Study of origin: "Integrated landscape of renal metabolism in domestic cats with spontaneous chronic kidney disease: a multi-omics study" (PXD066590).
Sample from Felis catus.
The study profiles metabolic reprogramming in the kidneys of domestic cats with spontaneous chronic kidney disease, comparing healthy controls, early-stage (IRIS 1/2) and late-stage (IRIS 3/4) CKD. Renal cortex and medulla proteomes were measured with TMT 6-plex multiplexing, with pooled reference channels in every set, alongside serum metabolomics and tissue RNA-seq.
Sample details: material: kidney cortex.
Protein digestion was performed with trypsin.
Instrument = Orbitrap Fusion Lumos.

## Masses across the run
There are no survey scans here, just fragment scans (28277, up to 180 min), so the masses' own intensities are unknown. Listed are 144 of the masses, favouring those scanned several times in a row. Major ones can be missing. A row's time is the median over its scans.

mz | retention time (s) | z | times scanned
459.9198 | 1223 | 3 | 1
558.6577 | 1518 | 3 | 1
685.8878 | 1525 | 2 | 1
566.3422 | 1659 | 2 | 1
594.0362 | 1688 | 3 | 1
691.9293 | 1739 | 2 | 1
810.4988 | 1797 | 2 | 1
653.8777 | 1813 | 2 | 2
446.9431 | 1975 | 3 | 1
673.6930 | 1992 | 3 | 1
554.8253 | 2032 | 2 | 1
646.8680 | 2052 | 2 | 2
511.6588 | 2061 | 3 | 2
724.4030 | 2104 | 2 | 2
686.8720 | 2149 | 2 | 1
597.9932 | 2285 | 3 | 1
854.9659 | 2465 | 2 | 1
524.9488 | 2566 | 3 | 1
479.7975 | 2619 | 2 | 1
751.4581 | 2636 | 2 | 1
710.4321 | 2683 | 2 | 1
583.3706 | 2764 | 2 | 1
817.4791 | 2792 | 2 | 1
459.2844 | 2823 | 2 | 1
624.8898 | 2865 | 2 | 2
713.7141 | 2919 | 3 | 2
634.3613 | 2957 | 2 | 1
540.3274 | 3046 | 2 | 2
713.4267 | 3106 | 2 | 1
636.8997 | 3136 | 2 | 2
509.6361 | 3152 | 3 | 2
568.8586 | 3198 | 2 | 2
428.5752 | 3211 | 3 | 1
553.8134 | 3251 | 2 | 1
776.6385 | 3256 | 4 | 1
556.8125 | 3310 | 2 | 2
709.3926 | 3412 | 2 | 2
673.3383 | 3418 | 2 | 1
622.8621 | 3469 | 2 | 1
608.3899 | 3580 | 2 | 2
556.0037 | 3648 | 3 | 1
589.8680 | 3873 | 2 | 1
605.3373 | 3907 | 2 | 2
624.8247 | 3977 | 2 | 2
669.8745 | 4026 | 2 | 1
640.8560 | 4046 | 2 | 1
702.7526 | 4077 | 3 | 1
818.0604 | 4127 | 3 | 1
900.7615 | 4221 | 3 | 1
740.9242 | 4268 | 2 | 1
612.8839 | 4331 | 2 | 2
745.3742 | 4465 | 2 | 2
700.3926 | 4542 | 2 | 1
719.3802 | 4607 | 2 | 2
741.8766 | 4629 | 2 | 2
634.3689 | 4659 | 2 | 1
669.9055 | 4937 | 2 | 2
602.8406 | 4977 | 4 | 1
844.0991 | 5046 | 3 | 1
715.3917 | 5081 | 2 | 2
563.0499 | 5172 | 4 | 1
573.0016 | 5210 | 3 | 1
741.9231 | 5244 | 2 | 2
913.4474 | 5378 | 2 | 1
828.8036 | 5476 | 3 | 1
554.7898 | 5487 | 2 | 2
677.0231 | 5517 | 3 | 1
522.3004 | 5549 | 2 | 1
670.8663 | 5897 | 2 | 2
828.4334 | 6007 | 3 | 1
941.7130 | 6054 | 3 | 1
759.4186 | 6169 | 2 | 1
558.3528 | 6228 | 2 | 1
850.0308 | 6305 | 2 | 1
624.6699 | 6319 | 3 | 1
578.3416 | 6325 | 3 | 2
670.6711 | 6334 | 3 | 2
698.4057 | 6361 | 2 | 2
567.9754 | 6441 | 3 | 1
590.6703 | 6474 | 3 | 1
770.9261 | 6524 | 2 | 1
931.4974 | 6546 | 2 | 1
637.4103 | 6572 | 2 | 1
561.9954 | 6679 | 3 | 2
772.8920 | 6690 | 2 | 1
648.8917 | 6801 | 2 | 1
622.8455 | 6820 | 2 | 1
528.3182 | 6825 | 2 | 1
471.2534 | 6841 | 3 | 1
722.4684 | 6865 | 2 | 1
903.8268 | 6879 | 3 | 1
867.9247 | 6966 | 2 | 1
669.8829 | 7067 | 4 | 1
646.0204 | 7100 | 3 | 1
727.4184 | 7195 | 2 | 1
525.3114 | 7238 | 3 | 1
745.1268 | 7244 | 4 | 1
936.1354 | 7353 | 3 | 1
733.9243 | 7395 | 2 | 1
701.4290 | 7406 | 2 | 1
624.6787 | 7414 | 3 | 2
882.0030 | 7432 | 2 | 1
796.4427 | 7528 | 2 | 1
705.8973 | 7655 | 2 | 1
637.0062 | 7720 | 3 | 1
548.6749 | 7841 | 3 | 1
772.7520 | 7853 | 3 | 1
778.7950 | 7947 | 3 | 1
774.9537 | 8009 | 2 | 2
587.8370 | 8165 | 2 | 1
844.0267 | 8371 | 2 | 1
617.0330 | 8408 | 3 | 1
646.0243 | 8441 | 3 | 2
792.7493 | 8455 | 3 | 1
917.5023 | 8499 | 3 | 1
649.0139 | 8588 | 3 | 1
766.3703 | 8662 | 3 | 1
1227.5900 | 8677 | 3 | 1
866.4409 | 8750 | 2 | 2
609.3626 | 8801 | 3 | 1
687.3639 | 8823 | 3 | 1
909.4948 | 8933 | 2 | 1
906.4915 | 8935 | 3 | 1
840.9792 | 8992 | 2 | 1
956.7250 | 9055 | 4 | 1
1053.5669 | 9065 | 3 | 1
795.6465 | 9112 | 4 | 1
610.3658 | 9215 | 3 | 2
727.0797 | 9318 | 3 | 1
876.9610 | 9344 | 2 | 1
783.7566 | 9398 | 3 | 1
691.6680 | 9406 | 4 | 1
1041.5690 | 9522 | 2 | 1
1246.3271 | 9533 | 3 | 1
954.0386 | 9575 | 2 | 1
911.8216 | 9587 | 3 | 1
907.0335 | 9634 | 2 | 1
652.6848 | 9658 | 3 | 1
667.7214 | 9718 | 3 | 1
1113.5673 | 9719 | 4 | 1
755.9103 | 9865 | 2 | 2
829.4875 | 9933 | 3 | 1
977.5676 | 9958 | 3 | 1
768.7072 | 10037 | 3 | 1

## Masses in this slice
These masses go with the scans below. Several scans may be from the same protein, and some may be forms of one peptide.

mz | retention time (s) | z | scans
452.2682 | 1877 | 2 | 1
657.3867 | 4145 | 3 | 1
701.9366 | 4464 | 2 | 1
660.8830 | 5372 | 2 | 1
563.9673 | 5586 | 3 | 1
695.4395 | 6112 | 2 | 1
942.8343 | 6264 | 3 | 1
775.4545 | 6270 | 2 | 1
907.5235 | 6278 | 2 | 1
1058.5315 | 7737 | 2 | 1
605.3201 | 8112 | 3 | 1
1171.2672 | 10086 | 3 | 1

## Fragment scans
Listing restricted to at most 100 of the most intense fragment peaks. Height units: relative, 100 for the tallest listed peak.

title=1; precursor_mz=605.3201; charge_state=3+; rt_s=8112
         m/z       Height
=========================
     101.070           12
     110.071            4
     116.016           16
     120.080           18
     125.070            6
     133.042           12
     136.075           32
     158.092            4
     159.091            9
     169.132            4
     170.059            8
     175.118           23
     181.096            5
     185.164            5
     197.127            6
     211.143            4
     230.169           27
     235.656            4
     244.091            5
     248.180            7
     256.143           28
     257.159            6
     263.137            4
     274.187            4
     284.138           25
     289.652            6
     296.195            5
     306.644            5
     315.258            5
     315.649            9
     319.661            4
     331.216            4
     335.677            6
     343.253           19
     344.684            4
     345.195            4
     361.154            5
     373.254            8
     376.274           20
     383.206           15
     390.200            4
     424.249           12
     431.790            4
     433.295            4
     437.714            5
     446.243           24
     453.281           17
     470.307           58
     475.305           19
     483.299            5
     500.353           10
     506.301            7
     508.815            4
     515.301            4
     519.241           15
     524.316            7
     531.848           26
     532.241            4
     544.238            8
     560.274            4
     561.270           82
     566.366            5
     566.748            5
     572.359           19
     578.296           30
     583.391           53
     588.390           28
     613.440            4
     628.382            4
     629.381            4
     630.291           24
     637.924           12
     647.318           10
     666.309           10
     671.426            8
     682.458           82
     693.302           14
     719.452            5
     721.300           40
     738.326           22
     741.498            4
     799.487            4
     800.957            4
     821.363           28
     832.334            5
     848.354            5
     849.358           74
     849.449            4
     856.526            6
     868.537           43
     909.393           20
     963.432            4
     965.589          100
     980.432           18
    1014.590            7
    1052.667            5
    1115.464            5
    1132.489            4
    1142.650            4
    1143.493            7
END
Labelled peaks:
- Imm-Q, 101.070
- Imm-C(cam), 133.042
- y(1)-NH3, 158.092
- Imm-W, 159.091
- internal PV-CO, 169.132
- y(1), 175.118
- internal PV, 197.127
- internal LP, 211.143
- intact tag, 230.169
- y(4)²⁺, 235.656
- internal PW-CO, 256.143
- y(2)-NH3, 257.159
- y(2), 274.187
- internal PW, 284.138
- internal PVV, 296.195
- b(1), 331.216
- y(3), 373.254
- internal PWV, 383.206
- b(2), 446.243
- y(4)-NH3, 453.281
- y(4), 470.307
- y(8)²⁺, 483.299
- b(3), 561.270
- y(5)-NH3, 566.366
- y(5), 583.391
- y(6), 682.458
- a(4), 693.302
- b(4), 721.300
- a(5), 821.363
- b(5)-NH3, 832.334
- b(5), 849.358
- y(7), 868.537
- y(8), 965.589
- b(7)-NH3, 1115.464
- b(7), 1132.489
Sequences that fit: {"(tmt)-TDDC(cam)QPWVLPVVR": "secure"}
Protein: Aspartate aminotransferase (GOT1, A0ABI7YEG4)

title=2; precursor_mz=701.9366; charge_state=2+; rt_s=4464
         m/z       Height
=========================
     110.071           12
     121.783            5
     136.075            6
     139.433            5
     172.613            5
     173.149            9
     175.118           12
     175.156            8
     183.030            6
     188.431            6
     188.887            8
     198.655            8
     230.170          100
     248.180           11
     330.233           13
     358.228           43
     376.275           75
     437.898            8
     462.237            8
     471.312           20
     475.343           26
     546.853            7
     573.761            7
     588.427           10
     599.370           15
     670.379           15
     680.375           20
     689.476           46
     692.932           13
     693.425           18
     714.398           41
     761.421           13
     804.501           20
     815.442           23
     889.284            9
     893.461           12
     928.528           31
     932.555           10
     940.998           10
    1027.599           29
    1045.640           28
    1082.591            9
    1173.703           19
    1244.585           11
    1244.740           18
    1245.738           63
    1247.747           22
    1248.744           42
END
Labelled peaks:
- intact tag, 230.170
- a(1), 330.233
- b(1), 358.228
- y(1), 376.275
- b(2), 471.312
- y(2), 475.343
- y(3), 588.427
- b(3), 599.370
- y(4), 689.476
- prec-H2O²⁺, 692.932
- prec-NH3²⁺, 693.425
- b(4), 714.398
- y(5), 804.501
- b(5), 815.442
- b(6), 928.528
- y(6), 932.555
- b(7), 1027.599
- y(7), 1045.640
Sequences that fit: {"(tmt)-QLQDTLVK(tmt)": "secure"}
Protein: Fibrinogen beta chain (FGB, A0ABI7Z0Z5)

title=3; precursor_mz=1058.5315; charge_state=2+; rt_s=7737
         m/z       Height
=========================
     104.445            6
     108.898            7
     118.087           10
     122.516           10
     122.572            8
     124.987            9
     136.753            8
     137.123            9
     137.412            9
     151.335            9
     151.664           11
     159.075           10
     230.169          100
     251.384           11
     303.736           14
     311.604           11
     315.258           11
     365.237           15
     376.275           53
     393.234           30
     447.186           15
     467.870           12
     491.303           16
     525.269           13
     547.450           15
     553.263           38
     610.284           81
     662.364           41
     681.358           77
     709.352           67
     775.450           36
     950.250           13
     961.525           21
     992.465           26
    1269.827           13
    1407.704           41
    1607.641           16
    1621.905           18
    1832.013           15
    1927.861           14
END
Labelled peaks:
- intact tag, 230.169
- a(1), 365.237
- y(1), 376.275
- b(1), 393.234
- internal PGEY, 447.186
- y(2), 491.303
- a(2), 525.269
- b(2), 553.263
- b(3), 610.284
- y(4), 662.364
- a(4), 681.358
- b(4), 709.352
- y(5), 775.450
- y(6), 961.525
- b(7), 992.465
- y(10), 1407.704
Sequences that fit: {"(tmt)-YC(cam)GVPGEYWLGNDK(tmt)": "secure"}
Protein: Fibrinogen beta chain (FGB, A0ABI7Z0Z5)

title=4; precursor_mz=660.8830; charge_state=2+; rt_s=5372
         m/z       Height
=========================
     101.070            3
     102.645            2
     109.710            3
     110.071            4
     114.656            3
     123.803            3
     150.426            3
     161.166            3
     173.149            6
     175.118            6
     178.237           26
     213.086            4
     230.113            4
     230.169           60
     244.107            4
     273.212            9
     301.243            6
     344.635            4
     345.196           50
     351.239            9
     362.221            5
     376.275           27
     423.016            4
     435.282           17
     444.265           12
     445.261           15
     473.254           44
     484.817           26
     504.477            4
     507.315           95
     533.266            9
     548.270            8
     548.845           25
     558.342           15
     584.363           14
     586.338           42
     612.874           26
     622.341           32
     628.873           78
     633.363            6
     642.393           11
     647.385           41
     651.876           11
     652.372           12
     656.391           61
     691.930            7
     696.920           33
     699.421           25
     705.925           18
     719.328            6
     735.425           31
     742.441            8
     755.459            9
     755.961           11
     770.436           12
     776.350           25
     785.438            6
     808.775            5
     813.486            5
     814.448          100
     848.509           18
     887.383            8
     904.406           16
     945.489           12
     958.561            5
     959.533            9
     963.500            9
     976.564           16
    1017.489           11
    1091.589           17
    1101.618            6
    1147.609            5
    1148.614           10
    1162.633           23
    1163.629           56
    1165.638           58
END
Labelled peaks:
- Imm-Q, 101.070
- intact tag, 230.169
- b(1), 345.196
- y(1), 376.275
- a(2), 445.261
- b(2), 473.254
- y(2), 507.315
- a(3), 558.342
- b(3), 586.338
- y(3), 622.341
- prec-H2O²⁺, 651.876
- prec-NH3²⁺, 652.372
- b(4), 699.421
- y(4), 735.425
- b(5), 814.448
- y(5), 848.509
- b(6), 945.489
- y(6)-H2O, 958.561
- y(6)-NH3, 959.533
- y(6), 976.564
Sequences that fit: {"(tmt)-DQLIDMK(tmt)": "secure"}
Protein: Fibrinogen alpha chain (FGA, A0ABI7Z0H7)

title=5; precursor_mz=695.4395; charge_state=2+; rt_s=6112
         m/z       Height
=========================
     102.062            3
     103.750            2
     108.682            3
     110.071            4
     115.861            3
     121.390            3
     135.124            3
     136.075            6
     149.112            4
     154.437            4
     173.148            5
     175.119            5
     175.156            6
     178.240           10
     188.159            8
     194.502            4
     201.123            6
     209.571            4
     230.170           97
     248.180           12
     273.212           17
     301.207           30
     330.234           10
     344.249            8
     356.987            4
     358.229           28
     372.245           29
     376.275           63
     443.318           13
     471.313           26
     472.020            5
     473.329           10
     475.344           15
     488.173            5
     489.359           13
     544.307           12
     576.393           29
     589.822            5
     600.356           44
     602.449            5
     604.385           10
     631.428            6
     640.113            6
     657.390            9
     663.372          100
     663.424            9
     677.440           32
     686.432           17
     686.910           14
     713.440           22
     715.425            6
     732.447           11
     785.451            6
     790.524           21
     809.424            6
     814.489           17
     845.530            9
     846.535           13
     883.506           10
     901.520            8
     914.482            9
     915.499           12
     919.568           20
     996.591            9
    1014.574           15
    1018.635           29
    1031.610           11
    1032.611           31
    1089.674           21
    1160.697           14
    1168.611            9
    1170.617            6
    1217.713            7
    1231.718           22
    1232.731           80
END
Labelled peaks:
- internal SL, 201.123
- intact tag, 230.170
- a(1), 273.212
- b(1), 301.207
- a(2), 344.249
- b(2), 372.245
- y(1), 376.275
- a(3), 443.318
- b(3), 471.313
- y(2), 489.359
- y(3), 576.393
- b(4), 600.356
- y(4), 677.440
- prec-H2O²⁺, 686.432
- b(5), 713.440
- y(5), 790.524
- b(6), 814.489
- b(7)-H2O, 883.506
- b(7), 901.520
- y(6), 919.568
- b(8)-H2O, 996.591
- y(7), 1018.635
- y(8), 1089.674
Sequences that fit: {"(tmt)-AAVELTSLK(tmt)": "secure"}
Protein: Plasmolipin (PLLP, A0ABI7VYJ0)

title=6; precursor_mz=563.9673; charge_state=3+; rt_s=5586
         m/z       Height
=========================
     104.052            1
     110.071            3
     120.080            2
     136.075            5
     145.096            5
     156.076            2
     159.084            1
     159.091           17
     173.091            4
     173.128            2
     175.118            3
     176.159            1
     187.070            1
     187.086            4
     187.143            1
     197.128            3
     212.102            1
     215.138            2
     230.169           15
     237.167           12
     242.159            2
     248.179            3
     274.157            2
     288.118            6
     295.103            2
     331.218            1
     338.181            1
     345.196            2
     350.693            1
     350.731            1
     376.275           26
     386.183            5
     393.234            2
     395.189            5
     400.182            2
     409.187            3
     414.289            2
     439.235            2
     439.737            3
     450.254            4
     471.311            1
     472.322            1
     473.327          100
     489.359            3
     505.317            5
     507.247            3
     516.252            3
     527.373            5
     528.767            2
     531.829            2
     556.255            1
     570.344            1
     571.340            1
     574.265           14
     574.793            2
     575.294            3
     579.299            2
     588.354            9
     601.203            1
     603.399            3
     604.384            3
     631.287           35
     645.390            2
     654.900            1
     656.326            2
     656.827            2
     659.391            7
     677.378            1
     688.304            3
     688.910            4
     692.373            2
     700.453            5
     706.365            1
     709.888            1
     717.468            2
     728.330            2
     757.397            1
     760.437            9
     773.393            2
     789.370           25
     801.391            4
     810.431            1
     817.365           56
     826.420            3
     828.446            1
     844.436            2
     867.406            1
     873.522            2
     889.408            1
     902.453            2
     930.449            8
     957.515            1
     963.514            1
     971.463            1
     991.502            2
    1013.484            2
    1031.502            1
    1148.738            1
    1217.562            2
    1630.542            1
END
Labelled peaks:
- internal TA-CO, 145.096
- Imm-W, 159.091
- internal TA, 173.091
- internal AD, 187.070
- internal IT-CO, 187.143
- internal IT-H2O, 197.128
- internal IT, 215.138
- intact tag, 230.169
- y(2)²⁺, 237.167
- internal TAD, 288.118
- b(1), 345.196
- y(1), 376.275
- y(2), 473.327
- b(3)-H2O, 556.255
- y(3)-H2O, 570.344
- b(3), 574.265
- y(3), 588.354
- b(4), 631.287
- y(4), 659.391
- y(5), 760.437
- a(5), 789.370
- b(5), 817.365
- y(6), 873.522
- a(6), 902.453
- b(6), 930.449
- b(7)-H2O, 1013.484
- b(7), 1031.502
- b(9), 1217.562
Sequences that fit: {"(tmt)-DNDGWITADPK(tmt)": "secure"}
Protein: Fibrinogen beta chain (FGB, A0ABI7Z0Z5)

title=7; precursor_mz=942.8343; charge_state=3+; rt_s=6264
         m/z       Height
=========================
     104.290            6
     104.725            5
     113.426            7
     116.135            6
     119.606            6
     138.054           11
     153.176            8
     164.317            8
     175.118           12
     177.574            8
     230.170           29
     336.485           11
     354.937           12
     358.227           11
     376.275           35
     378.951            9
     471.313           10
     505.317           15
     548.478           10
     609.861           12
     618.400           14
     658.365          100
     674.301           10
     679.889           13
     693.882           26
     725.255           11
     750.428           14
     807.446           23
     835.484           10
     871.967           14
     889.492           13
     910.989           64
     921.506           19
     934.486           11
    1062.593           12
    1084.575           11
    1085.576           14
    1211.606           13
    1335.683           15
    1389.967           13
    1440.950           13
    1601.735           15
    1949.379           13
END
Labelled peaks:
- intact tag, 230.170
- b(1), 358.227
- y(1), 376.275
- b(2), 471.313
- y(2), 505.317
- y(3), 618.400
- b(7)²⁺, 658.365
- b(8)²⁺, 693.882
- b(9)²⁺, 750.428
- b(10)²⁺, 807.446
- b(11)²⁺, 871.967
- y(6), 921.506
- y(7), 1084.575
- y(7) iso1, 1085.576
Sequences that fit: {"(tmt)-QIK(tmt)ENEN(deam)AINEYSSELEK(tmt)": "favoured", "(tmt)-QIK(tmt)EN(deam)ENAINEYSSELEK(tmt)": "outside chance"}
Localization is not certain.
Protein: Fibrinogen beta chain (FGB, A0ABI7Z0Z5)

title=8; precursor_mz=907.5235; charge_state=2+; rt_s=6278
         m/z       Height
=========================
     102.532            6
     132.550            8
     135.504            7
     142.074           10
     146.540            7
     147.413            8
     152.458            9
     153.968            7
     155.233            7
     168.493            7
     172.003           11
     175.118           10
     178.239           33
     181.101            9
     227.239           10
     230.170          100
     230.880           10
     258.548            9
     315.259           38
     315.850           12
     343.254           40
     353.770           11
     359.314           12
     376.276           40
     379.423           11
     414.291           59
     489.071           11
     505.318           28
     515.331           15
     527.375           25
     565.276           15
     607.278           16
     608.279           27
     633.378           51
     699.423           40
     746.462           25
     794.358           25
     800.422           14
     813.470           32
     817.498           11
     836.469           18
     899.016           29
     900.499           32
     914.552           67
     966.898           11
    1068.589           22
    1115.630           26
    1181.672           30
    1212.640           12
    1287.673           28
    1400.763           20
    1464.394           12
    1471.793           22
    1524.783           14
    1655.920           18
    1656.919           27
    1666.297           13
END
Labelled peaks:
- intact tag, 230.170
- a(1), 315.259
- b(1), 343.254
- y(1), 376.276
- b(2), 414.291
- y(2), 505.318
- b(3), 527.375
- y(3), 633.378
- b(5), 699.423
- y(4), 746.462
- b(6), 813.470
- y(5), 817.498
- prec-NH3²⁺, 899.016
- b(7), 900.499
- y(6), 914.552
- b(9), 1068.589
- y(8), 1115.630
- b(10), 1181.672
- y(9)-H2O, 1212.640
- y(10), 1287.673
- y(11), 1400.763
- y(12), 1471.793
Sequences that fit: {"(tmt)-LALGDNSPALQEK(tmt)": "secure"}
Protein: Aspartate aminotransferase (GOT1, A0ABI7YEG4)

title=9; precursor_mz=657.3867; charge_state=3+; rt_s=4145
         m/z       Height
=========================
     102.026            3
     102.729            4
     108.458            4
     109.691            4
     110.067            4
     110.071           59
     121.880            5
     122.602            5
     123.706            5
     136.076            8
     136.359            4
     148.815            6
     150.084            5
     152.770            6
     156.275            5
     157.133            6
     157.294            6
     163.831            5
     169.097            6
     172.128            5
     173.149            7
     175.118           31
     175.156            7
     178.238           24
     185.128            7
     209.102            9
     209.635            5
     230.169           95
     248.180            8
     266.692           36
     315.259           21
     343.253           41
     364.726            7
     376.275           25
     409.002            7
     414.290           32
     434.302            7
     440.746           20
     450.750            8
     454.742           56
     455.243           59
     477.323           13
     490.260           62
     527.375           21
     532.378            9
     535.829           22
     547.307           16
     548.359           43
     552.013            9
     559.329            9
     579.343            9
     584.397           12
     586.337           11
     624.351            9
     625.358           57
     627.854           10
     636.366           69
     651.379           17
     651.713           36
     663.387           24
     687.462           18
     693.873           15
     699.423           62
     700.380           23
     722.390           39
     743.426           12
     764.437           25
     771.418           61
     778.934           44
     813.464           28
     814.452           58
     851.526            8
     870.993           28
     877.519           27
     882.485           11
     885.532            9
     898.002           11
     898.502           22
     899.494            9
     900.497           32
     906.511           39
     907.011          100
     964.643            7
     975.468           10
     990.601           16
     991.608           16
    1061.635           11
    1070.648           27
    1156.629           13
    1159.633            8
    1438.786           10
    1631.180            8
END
Compared with scan 8, this peptide measures about 156.11 Da heavier. Recurring here: that scan's b(1), b(2), b(3), b(5), b(6) and b(7). Shifted by that mass: scan 8's y(1) to 532.378 (y(2) here), y(6) to 1070.648 (y(7) here).
Labelled peaks:
- y(1), 175.118
- intact tag, 230.169
- y(2)²⁺, 266.692
- a(1), 315.259
- b(1), 343.253
- b(2), 414.290
- b(3), 527.375
- y(2), 532.378
- y(7)²⁺, 535.829
- y(8)²⁺, 579.343
- b(4), 584.397
- y(9)-NH3²⁺, 627.854
- y(9)²⁺, 636.366
- prec-H2O³⁺, 651.379
- prec-NH3³⁺, 651.713
- y(10)²⁺, 693.873
- b(5), 699.423
- y(11)²⁺, 722.390
- y(12)²⁺, 778.934
- b(6), 813.464
- y(13)²⁺, 814.452
- b(7)-H2O, 882.485
- y(5)-NH3, 885.532
- b(7), 900.497
- y(7), 1070.648
- b(12), 1438.786
Sequences that fit: {"(tmt)-LALGDNSPALQEK(tmt)R": "secure"}
Protein: Aspartate aminotransferase (GOT1, A0ABI7YEG4)

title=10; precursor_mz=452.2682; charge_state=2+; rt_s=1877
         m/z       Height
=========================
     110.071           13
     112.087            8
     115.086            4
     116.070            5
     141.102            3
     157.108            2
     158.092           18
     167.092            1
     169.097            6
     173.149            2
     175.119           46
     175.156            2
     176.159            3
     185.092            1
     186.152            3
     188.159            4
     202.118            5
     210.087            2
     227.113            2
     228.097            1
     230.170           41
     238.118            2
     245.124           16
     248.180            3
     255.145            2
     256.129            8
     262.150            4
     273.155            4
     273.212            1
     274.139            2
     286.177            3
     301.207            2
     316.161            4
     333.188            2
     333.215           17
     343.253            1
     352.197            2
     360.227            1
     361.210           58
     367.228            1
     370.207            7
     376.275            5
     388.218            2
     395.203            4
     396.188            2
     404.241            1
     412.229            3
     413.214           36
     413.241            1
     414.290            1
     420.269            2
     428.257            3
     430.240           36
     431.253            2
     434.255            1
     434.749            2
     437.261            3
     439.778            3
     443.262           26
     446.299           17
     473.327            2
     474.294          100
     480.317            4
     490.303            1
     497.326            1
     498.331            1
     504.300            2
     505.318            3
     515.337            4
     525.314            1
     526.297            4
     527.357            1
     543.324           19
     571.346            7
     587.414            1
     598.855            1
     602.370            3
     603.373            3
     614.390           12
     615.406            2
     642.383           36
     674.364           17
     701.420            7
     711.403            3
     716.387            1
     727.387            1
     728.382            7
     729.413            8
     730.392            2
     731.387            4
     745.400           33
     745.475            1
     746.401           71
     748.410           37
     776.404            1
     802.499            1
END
Labelled peaks: no assignments
Sequences that fit: no peptide assigned

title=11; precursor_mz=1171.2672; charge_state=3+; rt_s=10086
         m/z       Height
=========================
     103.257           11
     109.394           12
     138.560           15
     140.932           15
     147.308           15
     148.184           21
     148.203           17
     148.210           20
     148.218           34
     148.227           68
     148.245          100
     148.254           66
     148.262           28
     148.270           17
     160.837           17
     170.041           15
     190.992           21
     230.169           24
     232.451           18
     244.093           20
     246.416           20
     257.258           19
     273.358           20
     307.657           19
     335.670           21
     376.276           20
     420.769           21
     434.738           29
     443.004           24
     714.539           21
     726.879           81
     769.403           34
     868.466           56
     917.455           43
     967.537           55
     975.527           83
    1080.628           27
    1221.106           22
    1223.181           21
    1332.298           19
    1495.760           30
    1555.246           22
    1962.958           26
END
Labelled peaks:
- intact tag, 230.169
- y(1), 376.276
- b(5), 769.403
- b(6), 868.466
- b(7), 967.537
- y(7), 975.527
- b(8), 1080.628
- y(11), 1495.760
Sequences that fit: {"(tmt)-DNNPVVVLENELMYGVPFEFPSEAQSK(tmt) at M+1": "probable"}
Protein: Pyruvate dehydrogenase E1 component subunit beta (PDHB, A0ABI7YSZ8)

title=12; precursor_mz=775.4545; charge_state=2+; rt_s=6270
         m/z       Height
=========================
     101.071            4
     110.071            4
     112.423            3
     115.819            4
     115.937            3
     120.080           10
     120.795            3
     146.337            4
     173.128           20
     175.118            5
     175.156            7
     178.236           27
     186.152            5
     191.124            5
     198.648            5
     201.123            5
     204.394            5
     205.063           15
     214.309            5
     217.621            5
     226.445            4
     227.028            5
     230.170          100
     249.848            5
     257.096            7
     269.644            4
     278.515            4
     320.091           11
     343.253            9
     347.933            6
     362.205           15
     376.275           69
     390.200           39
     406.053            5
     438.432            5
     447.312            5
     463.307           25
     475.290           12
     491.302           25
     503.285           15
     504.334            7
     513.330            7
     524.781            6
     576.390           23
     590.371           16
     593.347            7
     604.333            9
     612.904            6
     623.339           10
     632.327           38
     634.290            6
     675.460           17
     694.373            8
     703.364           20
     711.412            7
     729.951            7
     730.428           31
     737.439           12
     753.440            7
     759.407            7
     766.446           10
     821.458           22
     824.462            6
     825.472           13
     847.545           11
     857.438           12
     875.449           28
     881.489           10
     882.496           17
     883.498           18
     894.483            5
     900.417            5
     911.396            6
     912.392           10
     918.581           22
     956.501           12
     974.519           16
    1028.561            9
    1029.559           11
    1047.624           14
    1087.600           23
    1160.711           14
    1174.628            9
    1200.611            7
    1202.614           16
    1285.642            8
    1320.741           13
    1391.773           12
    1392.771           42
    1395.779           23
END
Labelled peaks:
- intact tag, 230.170
- a(1), 362.205
- y(1), 376.275
- b(1), 390.200
- y(2), 463.307
- a(2), 475.290
- b(2), 503.285
- y(3), 576.390
- a(3), 604.333
- b(3), 632.327
- y(4), 675.460
- b(4), 703.364
- prec-H2O²⁺, 766.446
- y(6), 847.545
- b(6)-H2O, 857.438
- b(6), 875.449
- y(7), 918.581
- b(7)-H2O, 956.501
- b(7), 974.519
- y(8), 1047.624
- b(8), 1087.600
- y(9), 1160.711
- b(9), 1174.628
Sequences that fit: {"(tmt)-C(cam)LEAATVLSK(tmt)": "secure"}
Protein: Pyruvate dehydrogenase E1 component subunit beta (PDHB, A0ABI7YSZ8)

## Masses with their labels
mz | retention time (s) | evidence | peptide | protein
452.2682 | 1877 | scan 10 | unlabelled | -
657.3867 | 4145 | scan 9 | (tmt)-LALGDNSPALQEK(tmt)R | GOT1
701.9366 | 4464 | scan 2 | (tmt)-QLQDTLVK(tmt) | FGB
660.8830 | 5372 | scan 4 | (tmt)-DQLIDMK(tmt) | FGA
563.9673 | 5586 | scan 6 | (tmt)-DNDGWITADPK(tmt) | FGB
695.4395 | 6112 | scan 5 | (tmt)-AAVELTSLK(tmt) | PLLP
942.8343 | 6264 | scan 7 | (tmt)-QIK(tmt)ENEN(deam)AINEYSSELEK(tmt) (site uncertain) | FGB
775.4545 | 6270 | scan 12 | (tmt)-C(cam)LEAATVLSK(tmt) | PDHB
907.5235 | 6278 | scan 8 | (tmt)-LALGDNSPALQEK(tmt) | GOT1
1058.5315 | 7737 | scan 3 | (tmt)-YC(cam)GVPGEYWLGNDK(tmt) | FGB
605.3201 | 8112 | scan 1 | (tmt)-TDDC(cam)QPWVLPVVR | GOT1
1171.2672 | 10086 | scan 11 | (tmt)-DNNPVVVLENELMYGVPFEFPSEAQSK(tmt) at M+1 | PDHB

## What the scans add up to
- Scans 1, 8 and 9: 3 peptides of Aspartate aminotransferase (GOT1, A0ABI7YEG4). These scans cover residues 43-55 and 87-100 of its 413 residues.
- Scans 2, 3, 6 and 7: 4 peptides of Fibrinogen beta chain (FGB, A0ABI7Z0Z5). These scans cover residues 151-158, 201-218, 355-368 and 451-461 of its 531 residues.
- Scans 11 and 12: 2 peptides of Pyruvate dehydrogenase E1 component subunit beta (PDHB, A0ABI7YSZ8). These scans cover residues 193-219 and 249-258 of its 359 residues.